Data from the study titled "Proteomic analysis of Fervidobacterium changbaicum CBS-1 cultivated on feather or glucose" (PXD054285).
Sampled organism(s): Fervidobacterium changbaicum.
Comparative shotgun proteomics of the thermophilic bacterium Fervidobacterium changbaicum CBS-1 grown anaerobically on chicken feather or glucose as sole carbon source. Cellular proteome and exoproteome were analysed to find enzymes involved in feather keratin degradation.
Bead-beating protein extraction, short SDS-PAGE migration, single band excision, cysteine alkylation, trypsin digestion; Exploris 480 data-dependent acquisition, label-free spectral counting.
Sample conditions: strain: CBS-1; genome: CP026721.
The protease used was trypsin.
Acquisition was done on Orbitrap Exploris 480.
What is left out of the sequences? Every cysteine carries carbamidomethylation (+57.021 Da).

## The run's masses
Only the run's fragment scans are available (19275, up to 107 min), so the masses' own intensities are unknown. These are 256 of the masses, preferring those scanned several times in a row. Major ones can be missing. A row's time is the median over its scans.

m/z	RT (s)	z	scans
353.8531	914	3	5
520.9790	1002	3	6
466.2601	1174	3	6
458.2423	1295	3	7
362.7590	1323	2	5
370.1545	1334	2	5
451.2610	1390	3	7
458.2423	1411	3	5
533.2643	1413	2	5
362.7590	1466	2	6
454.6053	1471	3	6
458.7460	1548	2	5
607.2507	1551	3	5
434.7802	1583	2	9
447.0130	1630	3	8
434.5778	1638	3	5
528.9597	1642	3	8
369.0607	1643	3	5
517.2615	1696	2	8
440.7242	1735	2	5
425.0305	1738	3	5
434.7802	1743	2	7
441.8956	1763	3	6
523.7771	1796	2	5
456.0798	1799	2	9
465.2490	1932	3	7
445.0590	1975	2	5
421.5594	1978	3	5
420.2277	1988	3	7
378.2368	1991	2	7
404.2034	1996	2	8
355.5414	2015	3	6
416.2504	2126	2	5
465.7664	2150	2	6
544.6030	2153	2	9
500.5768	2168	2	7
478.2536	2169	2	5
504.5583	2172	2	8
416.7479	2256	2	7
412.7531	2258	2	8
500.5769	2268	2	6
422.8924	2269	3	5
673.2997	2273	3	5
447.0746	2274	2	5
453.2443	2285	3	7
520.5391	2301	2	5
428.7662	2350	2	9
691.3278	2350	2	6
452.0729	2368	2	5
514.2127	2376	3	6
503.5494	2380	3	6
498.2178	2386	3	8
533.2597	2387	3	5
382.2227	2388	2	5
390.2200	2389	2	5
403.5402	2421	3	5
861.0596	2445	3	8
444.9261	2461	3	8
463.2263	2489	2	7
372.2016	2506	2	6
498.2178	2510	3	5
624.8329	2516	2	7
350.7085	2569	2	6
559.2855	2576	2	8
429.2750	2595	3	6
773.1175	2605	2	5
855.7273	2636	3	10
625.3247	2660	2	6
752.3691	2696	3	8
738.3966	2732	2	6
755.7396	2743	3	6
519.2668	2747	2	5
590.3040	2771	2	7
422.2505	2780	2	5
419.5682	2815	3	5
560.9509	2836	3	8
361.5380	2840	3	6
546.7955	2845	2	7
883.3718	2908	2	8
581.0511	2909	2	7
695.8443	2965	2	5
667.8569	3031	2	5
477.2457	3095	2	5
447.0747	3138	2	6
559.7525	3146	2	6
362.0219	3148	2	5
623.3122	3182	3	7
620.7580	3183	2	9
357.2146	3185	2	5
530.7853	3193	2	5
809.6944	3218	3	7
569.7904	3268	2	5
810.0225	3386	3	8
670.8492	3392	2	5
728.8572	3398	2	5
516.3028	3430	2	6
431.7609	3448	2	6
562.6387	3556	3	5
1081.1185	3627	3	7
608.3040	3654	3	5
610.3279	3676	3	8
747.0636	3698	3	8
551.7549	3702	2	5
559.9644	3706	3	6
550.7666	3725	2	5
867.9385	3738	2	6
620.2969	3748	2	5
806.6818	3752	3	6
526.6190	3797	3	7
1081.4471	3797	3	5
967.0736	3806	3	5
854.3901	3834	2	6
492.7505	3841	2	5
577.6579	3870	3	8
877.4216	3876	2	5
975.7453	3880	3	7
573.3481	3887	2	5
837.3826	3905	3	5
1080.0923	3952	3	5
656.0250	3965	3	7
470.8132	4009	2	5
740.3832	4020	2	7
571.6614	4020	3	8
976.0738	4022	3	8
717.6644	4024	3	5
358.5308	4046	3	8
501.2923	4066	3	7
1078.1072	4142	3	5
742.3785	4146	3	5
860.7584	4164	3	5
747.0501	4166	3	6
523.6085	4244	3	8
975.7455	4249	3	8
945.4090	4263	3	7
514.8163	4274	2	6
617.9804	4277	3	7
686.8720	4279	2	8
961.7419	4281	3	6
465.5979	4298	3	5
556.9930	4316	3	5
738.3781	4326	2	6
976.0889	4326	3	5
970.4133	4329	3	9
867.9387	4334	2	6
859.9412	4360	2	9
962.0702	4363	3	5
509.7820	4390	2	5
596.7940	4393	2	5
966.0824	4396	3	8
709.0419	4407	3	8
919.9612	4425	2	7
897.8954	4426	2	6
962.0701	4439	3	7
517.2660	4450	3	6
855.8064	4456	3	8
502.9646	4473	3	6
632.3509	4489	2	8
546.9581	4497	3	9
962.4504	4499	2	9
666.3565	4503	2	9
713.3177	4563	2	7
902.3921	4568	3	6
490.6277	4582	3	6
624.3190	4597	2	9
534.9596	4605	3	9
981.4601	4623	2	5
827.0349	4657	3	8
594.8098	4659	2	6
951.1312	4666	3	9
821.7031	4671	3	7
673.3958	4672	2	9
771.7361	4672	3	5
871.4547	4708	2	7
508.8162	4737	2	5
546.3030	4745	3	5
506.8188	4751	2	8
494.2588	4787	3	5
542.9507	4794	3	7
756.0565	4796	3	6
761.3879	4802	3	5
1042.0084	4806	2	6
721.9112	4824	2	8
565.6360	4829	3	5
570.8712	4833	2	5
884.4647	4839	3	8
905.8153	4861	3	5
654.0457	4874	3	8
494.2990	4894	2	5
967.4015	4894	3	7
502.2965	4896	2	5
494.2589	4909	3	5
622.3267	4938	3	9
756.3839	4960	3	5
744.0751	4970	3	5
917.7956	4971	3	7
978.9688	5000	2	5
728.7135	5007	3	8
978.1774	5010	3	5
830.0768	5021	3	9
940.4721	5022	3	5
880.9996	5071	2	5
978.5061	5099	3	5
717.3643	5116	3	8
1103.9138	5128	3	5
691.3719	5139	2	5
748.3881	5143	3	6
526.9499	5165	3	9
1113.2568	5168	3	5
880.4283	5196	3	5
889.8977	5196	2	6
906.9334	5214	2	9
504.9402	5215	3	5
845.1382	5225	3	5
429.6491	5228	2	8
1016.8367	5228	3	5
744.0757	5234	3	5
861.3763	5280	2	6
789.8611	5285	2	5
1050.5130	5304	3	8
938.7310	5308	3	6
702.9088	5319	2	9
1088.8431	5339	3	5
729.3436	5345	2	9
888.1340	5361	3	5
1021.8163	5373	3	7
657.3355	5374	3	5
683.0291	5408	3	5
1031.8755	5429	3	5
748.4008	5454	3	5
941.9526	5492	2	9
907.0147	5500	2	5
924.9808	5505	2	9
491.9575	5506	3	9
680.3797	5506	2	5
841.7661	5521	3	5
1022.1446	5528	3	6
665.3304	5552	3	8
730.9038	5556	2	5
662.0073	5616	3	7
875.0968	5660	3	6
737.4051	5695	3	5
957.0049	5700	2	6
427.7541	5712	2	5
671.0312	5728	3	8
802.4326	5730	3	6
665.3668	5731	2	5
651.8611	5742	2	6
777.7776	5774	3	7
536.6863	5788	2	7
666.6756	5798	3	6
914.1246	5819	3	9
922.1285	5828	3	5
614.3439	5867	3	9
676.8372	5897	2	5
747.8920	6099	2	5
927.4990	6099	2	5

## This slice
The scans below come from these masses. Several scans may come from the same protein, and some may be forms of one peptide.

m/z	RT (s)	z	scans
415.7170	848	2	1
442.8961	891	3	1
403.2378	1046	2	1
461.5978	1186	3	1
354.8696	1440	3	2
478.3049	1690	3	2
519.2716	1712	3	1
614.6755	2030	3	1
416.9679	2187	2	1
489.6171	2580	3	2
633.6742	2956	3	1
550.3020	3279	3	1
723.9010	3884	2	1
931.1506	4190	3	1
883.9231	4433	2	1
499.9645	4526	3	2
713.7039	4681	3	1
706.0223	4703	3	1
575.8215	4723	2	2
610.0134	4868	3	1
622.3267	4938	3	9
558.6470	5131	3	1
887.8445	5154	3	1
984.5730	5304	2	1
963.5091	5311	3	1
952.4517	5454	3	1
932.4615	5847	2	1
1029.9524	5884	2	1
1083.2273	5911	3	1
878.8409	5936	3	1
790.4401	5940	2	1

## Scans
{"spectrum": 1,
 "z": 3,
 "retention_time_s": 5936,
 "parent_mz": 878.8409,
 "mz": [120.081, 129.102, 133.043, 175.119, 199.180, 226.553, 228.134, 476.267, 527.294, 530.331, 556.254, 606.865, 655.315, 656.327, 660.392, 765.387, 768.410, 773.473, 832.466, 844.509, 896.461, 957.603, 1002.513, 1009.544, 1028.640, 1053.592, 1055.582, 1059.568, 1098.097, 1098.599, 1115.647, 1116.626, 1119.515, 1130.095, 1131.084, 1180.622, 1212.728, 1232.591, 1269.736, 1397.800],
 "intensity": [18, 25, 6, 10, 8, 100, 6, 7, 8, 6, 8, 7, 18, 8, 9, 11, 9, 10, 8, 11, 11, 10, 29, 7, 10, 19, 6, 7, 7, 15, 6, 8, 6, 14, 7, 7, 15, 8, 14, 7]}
Sequence: LKANLEVDVAIAGAGPSALALAIELSK
Match confidence: 0.90
Assigned peaks: 129.102 is y1-H2O | 476.267 is y4 | 527.294 is b10(2+) | 606.865 is y12(2+) | 660.392 is y6 | 773.473 is y7 | 844.509 is y8 | 957.603 is y9 | 1028.640 is y10 | 1053.592 is b10 | 1115.647 is y11 | 1212.728 is y12 | 1269.736 is y13 | 1397.800 is y15

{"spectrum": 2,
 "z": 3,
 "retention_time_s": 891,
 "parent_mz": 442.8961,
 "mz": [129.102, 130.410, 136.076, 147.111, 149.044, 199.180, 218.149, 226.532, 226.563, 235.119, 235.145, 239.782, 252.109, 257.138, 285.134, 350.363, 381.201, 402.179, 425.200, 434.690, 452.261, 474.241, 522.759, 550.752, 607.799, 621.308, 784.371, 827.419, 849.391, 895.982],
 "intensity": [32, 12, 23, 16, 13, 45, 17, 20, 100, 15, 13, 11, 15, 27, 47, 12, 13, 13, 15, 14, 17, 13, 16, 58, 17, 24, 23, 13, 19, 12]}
Sequence: LIGGHHEMPHAK
Match confidence: 0.90
Assigned peaks: 129.102 is y1-H2O | 147.111 is y1 | 199.180 is a2 | 218.149 is y2 | 252.109 is int. GGH | 425.200 is y7(2+) | 452.261 is y4 | 550.752 is y10(2+) | 849.391 is y7

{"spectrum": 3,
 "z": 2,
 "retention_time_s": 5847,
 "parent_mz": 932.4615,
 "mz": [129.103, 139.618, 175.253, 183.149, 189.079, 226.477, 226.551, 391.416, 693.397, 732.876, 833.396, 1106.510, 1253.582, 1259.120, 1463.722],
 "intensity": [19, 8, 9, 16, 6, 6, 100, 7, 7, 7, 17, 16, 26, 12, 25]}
Sequence: EGLTPIFCIGETLEER
Match confidence: 0.90
Assigned peaks: 833.396 is y7 | 1106.510 is y9 | 1253.582 is y10 | 1463.722 is y12

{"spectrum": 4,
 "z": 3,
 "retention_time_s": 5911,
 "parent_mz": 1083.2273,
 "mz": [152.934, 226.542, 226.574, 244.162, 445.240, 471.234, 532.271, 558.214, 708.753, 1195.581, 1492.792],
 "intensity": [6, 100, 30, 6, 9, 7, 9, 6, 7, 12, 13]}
Sequence: GNKDIQIIENIPSM(+15.99)SVVVVGFSWSVSPNSK
Match confidence: 0.60
Lower-ranked matches: other - 0.40
Assigned peaks: 445.240 is y4 | 532.271 is y5 | 1195.581 is y11 | 1492.792 is y14

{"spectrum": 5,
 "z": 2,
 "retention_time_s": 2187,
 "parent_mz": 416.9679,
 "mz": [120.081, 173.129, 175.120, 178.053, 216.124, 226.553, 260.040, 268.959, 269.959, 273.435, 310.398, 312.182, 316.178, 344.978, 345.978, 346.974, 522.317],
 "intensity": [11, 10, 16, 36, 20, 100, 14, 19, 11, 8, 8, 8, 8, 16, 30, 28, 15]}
Sequence: unknown

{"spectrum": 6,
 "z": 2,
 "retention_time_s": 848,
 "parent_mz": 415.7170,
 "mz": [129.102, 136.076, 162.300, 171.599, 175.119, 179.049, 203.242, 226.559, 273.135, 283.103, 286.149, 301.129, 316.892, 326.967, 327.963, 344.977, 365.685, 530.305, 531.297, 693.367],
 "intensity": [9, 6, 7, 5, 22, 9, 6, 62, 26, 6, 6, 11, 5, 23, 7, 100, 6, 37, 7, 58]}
Sequence: unassigned

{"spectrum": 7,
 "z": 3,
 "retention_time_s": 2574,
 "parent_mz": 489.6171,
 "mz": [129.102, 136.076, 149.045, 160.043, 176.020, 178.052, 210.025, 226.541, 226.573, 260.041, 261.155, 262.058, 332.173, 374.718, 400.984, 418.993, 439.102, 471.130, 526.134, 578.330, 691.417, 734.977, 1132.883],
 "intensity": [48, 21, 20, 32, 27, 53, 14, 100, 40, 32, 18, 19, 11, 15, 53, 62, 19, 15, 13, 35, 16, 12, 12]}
Sequence: IKKNEYLGFLNK
Match confidence: 0.90
Assigned peaks: 129.102 is y1-H2O | 136.076 is immonium Y | 261.155 is y2 | 578.330 is y5 | 691.417 is y6

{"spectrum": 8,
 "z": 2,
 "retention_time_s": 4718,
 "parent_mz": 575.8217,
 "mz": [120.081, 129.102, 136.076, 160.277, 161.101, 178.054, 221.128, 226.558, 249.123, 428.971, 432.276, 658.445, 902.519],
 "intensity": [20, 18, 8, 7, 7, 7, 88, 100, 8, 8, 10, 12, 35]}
Sequence: TFDELITLAK
Match confidence: 0.90
Assigned peaks: 120.081 is immonium F | 129.102 is y1-H2O | 221.128 is a2 | 249.123 is b2 | 432.276 is y4 | 658.445 is y6 | 902.519 is y8

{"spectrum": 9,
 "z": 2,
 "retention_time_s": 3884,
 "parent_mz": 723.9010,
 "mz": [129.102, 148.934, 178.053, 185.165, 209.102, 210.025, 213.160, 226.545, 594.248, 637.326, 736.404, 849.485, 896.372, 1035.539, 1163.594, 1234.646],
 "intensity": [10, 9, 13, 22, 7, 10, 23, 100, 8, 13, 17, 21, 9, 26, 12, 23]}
Sequence: IVAQGEIVGLYER
Match confidence: 0.99
Assigned peaks: 185.165 is a2 | 213.160 is b2 | 637.326 is y5 | 736.404 is y6 | 849.485 is y7 | 1035.539 is y9 | 1163.594 is y10 | 1234.646 is y11

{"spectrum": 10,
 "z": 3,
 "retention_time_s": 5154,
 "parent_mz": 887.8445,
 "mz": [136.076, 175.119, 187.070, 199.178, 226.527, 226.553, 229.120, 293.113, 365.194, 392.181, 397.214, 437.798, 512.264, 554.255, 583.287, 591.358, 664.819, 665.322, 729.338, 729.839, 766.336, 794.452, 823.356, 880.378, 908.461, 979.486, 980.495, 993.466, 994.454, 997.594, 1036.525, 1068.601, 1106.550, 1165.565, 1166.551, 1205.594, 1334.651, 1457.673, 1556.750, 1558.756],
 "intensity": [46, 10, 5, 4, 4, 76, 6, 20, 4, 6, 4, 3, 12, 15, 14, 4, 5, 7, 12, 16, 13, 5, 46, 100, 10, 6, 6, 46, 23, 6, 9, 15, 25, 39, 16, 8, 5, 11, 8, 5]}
Sequence: TLVEKDVIVIAAGGGGIPVIQENGALK
Match confidence: 0.60
Lower-ranked matches: other - 0.40
Assigned peaks: 591.358 is b11(2+) | 997.594 is b9 | 1068.601 is y10

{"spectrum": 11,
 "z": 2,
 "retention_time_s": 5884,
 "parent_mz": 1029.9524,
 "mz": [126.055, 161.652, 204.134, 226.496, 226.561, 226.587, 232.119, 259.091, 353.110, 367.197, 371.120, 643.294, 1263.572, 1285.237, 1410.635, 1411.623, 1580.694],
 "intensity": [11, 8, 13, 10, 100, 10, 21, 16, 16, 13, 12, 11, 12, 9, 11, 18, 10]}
Sequence: EDGSLFFDENYVFEYGK
Match confidence: 0.90
Assigned peaks: 204.134 is y2 | 367.197 is y3 | 371.120 is b4-H2O | 1263.572 is y10 | 1410.635 is y11

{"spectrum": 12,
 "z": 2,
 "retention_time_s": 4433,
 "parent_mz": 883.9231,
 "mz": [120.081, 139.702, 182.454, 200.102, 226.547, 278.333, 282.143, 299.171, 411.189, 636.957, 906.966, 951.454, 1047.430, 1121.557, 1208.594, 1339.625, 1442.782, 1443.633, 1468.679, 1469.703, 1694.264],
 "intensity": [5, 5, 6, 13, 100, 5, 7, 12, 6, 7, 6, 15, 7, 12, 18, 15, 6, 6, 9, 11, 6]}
Sequence: QAVEMSGLTFNGIEDR
Match confidence: 0.90
Assigned peaks: 120.081 is immonium F | 200.102 is b2 | 282.143 is b3-NH3 | 299.171 is b3 | 411.189 is b4-NH3 | 951.454 is y8 | 1121.557 is y10 | 1208.594 is y11 | 1339.625 is y12 | 1468.679 is y13

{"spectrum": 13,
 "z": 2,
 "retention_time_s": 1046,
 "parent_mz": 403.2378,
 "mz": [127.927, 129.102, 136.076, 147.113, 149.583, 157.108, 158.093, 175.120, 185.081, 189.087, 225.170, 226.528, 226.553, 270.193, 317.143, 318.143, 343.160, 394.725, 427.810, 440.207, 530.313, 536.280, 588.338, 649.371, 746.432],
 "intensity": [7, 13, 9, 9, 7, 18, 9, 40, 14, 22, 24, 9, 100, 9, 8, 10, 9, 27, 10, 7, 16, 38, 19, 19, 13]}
Sequence: no confident match

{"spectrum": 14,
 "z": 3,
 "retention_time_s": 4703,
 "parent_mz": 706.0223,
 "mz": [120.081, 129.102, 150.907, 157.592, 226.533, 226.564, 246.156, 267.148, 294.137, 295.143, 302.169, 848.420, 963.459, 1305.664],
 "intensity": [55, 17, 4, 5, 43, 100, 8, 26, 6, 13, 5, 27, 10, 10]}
Sequence: FFANMTVTLKDPINYDAR
Match confidence: 0.90
Assigned peaks: 120.081 is immonium F | 246.156 is y2 | 267.148 is a2 | 295.143 is b2 | 302.169 is int. TVT | 848.420 is y7 | 963.459 is y8 | 1305.664 is y11

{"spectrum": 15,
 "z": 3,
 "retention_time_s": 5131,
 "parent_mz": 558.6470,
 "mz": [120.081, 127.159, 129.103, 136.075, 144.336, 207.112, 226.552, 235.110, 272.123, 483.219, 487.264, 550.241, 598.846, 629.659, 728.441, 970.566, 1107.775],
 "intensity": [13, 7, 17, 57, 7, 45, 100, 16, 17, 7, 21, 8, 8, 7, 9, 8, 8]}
Sequence: AYGVDVVEIKLPWGK
Match confidence: 0.90
Assigned peaks: 129.103 is y1-H2O | 136.075 is immonium Y | 207.112 is a2 | 235.110 is b2 | 272.123 is int. GVD | 487.264 is y4 | 728.441 is y6 | 970.566 is y8

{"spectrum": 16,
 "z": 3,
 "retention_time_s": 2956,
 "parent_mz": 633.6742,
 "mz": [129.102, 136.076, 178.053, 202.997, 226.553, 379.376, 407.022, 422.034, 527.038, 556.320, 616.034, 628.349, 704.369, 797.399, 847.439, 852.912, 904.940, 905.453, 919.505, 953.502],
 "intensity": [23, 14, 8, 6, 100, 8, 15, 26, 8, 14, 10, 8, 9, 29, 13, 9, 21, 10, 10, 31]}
Sequence: RIGGATYQVPVEVQEPR
Match confidence: 0.90
Assigned peaks: 136.076 is immonium Y | 556.320 is b6 | 628.349 is y5 | 847.439 is b8 | 953.502 is y8

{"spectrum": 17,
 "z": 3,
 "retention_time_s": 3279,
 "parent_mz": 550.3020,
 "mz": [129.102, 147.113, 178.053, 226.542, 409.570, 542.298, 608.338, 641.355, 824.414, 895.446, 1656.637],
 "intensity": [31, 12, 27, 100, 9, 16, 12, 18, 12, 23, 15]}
Sequence: GKLNEVIASENFTVK
Match confidence: 0.90
Assigned peaks: 129.102 is y1-H2O | 147.113 is y1 | 542.298 is b5 | 608.338 is y5 | 641.355 is b6 | 824.414 is y7 | 895.446 is y8

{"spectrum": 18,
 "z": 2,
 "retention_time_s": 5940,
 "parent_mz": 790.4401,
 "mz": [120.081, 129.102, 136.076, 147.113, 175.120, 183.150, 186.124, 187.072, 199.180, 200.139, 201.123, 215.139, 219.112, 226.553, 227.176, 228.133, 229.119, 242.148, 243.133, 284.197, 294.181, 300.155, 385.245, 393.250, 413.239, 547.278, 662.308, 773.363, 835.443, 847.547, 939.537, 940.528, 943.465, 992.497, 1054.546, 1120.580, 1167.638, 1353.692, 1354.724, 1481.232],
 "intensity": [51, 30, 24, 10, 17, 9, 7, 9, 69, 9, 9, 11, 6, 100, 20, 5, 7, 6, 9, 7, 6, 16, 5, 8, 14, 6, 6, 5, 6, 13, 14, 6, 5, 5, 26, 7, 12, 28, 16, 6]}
Sequence: LIGEIDSAFQIVFK
Match confidence: 0.99
Assigned peaks: 120.081 is immonium F | 129.102 is y1-H2O | 147.113 is y1 | 187.072 is int. GE | 199.180 is a2 | 201.123 is int. ID-CO | 215.139 is int. EI-CO | 219.112 is int. AF | 227.176 is b2 | 229.119 is int. ID | 242.148 is int. QI | 243.133 is int. EI | 284.197 is b3 | 294.181 is y2 | 300.155 is int. IGE | 385.245 is a4 | 393.250 is y3 | 413.239 is b4 | 939.537 is y8 | 1054.546 is y9 | 1167.638 is y10 | 1353.692 is y12

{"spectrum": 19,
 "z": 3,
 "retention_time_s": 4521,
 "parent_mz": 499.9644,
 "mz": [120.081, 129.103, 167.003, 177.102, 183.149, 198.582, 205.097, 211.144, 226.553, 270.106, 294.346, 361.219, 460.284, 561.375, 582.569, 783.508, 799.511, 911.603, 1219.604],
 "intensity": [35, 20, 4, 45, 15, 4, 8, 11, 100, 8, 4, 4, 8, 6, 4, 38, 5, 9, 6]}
Sequence: GFGDPIKPLLVSVR
Match confidence: 0.90
Assigned peaks: 120.081 is immonium F | 177.102 is a2 | 183.149 is int. PI-CO | 205.097 is b2 | 211.144 is int. PI | 270.106 is int. GDP | 361.219 is y3 | 460.284 is y4 | 561.375 is y10(2+) | 783.508 is y7 | 911.603 is y8

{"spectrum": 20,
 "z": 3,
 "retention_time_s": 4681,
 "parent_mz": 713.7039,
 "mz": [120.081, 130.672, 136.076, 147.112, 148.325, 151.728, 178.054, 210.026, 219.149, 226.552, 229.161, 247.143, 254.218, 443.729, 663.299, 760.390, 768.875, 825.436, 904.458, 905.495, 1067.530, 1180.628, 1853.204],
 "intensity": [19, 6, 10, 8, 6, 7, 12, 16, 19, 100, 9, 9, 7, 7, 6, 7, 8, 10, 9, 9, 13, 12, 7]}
Sequence: VFNELQEVLYEKETLER
Match confidence: 0.90
Assigned peaks: 120.081 is immonium F | 136.076 is immonium Y | 219.149 is a2 | 247.143 is b2 | 443.729 is y7-H2O(2+) | 760.390 is y12-NH3(2+) | 825.436 is y13(2+) | 904.458 is y7 | 1067.530 is y8 | 1180.628 is y9

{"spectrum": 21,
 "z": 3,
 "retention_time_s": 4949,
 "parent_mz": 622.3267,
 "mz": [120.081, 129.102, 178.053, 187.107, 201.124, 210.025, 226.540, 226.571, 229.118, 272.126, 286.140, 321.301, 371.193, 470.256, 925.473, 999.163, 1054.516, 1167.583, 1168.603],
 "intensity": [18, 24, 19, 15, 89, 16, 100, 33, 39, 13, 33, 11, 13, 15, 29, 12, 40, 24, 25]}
Sequence: DLGVDVVIESTGKFTER
Match confidence: 0.90
Assigned peaks: 120.081 is immonium F | 201.124 is a2 | 229.118 is b2 | 272.126 is int. GVD | 286.140 is b3 | 371.193 is int. GVDV | 925.473 is y8 | 1054.516 is y9

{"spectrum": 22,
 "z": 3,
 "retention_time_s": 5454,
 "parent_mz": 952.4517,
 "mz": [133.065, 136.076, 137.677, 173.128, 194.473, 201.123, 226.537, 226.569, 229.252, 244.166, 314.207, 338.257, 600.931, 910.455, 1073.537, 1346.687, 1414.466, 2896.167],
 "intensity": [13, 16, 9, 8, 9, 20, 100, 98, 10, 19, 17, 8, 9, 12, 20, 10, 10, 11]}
Sequence: SLIIDGQEFNYTENGTYTFTGPYPK
Match confidence: 0.60
Lower-ranked matches: other - 0.40
Assigned peaks: 136.076 is immonium Y | 173.128 is a2 | 201.123 is b2 | 244.166 is y2 | 314.207 is b3 | 910.455 is y8 | 1073.537 is y9

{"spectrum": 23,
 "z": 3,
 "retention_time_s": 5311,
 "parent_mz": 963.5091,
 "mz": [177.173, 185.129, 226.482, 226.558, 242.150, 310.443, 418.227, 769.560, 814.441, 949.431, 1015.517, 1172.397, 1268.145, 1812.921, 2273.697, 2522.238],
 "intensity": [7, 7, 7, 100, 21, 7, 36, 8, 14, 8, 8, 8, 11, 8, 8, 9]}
Sequence: ALGLTFFSERPGNVLTAVNSPEGIPSSK
Match confidence: 0.60
Lower-ranked matches: other - 0.40
Assigned peaks: 185.129 is b2 | 242.150 is b3 | 418.227 is y4 | 814.441 is y8 | 1015.517 is y10

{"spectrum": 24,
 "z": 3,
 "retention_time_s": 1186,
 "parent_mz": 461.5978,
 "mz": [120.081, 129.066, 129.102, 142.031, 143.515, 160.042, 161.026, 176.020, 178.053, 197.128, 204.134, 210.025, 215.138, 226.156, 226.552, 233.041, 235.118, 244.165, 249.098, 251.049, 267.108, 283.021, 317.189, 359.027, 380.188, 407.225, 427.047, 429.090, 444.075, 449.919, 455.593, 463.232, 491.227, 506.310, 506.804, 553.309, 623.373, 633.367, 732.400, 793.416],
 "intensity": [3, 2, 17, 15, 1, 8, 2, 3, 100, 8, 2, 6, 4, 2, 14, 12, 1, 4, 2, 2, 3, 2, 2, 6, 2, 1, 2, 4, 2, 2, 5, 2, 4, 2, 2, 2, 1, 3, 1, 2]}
Sequence: EIEHIKFNKPK
Match confidence: 0.90
Assigned peaks: 120.081 is immonium F | 129.102 is y1-H2O | 215.138 is a2 | 226.156 is y2-H2O | 244.165 is y2 | 317.189 is y5(2+) | 455.593 is parent-H2O(3+) | 491.227 is b4-H2O | 506.310 is y8(2+) | 633.367 is y5 | 732.400 is b6-H2O

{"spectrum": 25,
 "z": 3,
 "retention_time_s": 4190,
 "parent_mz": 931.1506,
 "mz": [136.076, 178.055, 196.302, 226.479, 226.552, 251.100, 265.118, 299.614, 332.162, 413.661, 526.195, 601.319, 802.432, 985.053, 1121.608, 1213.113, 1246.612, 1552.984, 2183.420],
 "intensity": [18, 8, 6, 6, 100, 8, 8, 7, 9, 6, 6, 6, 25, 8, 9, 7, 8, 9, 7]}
Sequence: VSYEAGSEGVVLLKNDNTLPINETTK
Match confidence: 0.60
Lower-ranked matches: other - 0.40
Assigned peaks: 136.076 is immonium Y | 332.162 is b3-H2O | 802.432 is y7 | 985.053 is y18(2+) | 1121.608 is y21(2+) | 1213.113 is b23-H2O(2+)

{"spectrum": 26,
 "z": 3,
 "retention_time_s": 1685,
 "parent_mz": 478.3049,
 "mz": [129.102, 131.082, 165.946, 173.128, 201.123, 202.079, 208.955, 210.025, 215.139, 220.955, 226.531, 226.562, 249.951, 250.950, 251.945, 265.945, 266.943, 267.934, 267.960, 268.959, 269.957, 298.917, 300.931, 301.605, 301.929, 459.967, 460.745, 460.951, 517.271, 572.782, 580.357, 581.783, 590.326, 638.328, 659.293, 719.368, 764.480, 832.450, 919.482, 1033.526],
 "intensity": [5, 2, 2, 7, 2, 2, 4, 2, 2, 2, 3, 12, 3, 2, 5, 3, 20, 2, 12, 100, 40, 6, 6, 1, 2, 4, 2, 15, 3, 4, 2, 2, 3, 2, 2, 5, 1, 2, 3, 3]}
Sequence: KVSIIQALAHKPK
Match confidence: 0.60
Lower-ranked matches: other - 0.40
Assigned peaks: 129.102 is y1-H2O | 580.357 is y5 | 764.480 is y7
Further peaks fit a co-eluting peptide: ASLENSLEETKGR, 3+, precursor 478.58. Ions: 590.326 is y5 | 719.368 is y6 | 832.450 is y7 | 919.482 is y8 | 1033.526 is y9

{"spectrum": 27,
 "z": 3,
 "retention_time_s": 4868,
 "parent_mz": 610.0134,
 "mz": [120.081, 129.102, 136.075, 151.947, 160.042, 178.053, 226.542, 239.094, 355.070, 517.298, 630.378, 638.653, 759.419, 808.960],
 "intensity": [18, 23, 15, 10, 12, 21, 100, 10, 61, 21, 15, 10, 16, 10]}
Sequence: KIANIMGVEIEIIQEK
Match confidence: 0.60
Lower-ranked matches: other - 0.40
Assigned peaks: 129.102 is y1-H2O | 517.298 is y4 | 630.378 is y5 | 759.419 is y6

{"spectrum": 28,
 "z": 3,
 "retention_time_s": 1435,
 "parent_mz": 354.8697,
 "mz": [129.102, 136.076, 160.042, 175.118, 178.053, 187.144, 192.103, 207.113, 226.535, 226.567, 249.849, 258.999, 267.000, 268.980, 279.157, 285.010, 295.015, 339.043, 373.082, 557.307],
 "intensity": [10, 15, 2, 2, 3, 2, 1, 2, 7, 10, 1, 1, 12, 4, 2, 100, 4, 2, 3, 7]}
Sequence: YTLKPVADR
Match confidence: 0.90
Assigned peaks: 136.076 is immonium Y | 175.118 is y1 | 279.157 is y5(2+) | 557.307 is y5

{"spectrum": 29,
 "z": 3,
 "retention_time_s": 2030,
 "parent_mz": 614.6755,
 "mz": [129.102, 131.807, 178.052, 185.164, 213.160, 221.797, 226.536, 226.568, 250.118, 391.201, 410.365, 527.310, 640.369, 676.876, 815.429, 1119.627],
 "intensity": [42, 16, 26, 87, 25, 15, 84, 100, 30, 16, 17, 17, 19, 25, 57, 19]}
Sequence: LVNYLKENIDKHEVK
Match confidence: 0.60
Lower-ranked matches: other - 0.40
Assigned peaks: 129.102 is y1-H2O | 185.164 is a2 | 213.160 is b2 | 391.201 is int. NYL | 640.369 is y5 | 676.876 is y11(2+) | 815.429 is y13(2+)

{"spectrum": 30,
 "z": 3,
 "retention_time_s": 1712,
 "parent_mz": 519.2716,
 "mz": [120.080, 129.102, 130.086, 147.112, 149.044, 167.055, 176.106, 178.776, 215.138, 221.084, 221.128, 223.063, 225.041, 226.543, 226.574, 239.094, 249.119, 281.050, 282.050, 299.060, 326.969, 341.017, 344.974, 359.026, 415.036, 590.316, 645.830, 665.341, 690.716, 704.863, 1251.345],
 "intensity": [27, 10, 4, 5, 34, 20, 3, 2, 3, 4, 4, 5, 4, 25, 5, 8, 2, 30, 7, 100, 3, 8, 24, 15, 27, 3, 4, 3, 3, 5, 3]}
Sequence: FTQKEEKELFEK
Match confidence: 0.90
Assigned peaks: 120.080 is immonium F | 129.102 is y1-H2O | 130.086 is y1-NH3 | 147.112 is y1 | 221.128 is a2 | 249.119 is b2 | 590.316 is y9(2+) | 645.830 is y10-NH3(2+) | 665.341 is y5 | 704.863 is y11(2+)

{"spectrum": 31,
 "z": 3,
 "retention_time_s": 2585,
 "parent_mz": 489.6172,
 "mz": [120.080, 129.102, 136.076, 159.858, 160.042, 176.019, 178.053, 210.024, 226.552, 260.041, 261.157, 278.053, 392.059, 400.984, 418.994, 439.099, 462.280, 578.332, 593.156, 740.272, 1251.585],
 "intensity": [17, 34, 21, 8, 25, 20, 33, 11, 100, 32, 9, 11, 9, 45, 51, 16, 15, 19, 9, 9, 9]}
Sequence: IKKNEYLGFLNK
Match confidence: 0.60
Lower-ranked matches: other - 0.40
Assigned peaks: 120.080 is immonium F | 129.102 is y1-H2O | 136.076 is immonium Y | 261.157 is y2 | 578.332 is y5

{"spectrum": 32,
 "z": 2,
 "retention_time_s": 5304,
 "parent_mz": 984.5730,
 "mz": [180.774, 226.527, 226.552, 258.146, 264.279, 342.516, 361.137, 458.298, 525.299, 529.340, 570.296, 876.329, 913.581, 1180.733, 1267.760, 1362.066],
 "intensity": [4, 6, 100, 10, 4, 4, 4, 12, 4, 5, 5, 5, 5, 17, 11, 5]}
Sequence: GVTVSGSLSPVAGLTLAPTLK
Match confidence: 0.90
Assigned peaks: 258.146 is b3 | 458.298 is y4 | 529.340 is y5 | 570.296 is b7-H2O | 913.581 is y9 | 1180.733 is y12 | 1267.760 is y13

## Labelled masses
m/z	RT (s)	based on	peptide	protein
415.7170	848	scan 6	unassigned	-
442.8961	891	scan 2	LIGGHHEMPHAK	-
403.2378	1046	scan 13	unassigned	-
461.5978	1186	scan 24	EIEHIKFNKPK	-
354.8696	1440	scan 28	YTLKPVADR	-
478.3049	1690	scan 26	KVSIIQALAHKPK (uncertain)	-
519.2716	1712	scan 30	FTQKEEKELFEK	-
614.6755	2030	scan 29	LVNYLKENIDKHEVK (uncertain)	-
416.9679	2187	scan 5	unassigned	-
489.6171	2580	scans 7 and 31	IKKNEYLGFLNK	-
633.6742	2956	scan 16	RIGGATYQVPVEVQEPR	-
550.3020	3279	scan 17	GKLNEVIASENFTVK	-
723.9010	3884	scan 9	IVAQGEIVGLYER	-
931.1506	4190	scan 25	VSYEAGSEGVVLLKNDNTLPINETTK (uncertain)	-
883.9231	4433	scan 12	QAVEMSGLTFNGIEDR	-
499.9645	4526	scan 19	GFGDPIKPLLVSVR	-
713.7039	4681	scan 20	VFNELQEVLYEKETLER	-
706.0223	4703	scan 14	FFANMTVTLKDPINYDAR	-
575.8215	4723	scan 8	TFDELITLAK	-
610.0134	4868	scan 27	KIANIMGVEIEIIQEK (uncertain)	-
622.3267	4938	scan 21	DLGVDVVIESTGKFTER	-
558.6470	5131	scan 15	AYGVDVVEIKLPWGK	Alanine--glyoxylate aminotransferase family protein (A0ABX5QQ07)
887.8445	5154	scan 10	TLVEKDVIVIAAGGGGIPVIQENGALK (uncertain)	-
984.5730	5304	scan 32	GVTVSGSLSPVAGLTLAPTLK	-
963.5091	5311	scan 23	ALGLTFFSERPGNVLTAVNSPEGIPSSK (uncertain)	Alanine--glyoxylate aminotransferase family protein (A0ABX5QQ07), if the peptide is right
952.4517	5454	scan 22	SLIIDGQEFNYTENGTYTFTGPYPK (uncertain)	-
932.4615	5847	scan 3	EGLTPIFCIGETLEER	tpiA
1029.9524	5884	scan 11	EDGSLFFDENYVFEYGK	-
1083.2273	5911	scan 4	GNKDIQIIENIPSM(+15.99)SVVVVGFSWSVSPNSK (uncertain)	-
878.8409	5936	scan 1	LKANLEVDVAIAGAGPSALALAIELSK	-
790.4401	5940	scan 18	LIGEIDSAFQIVFK	-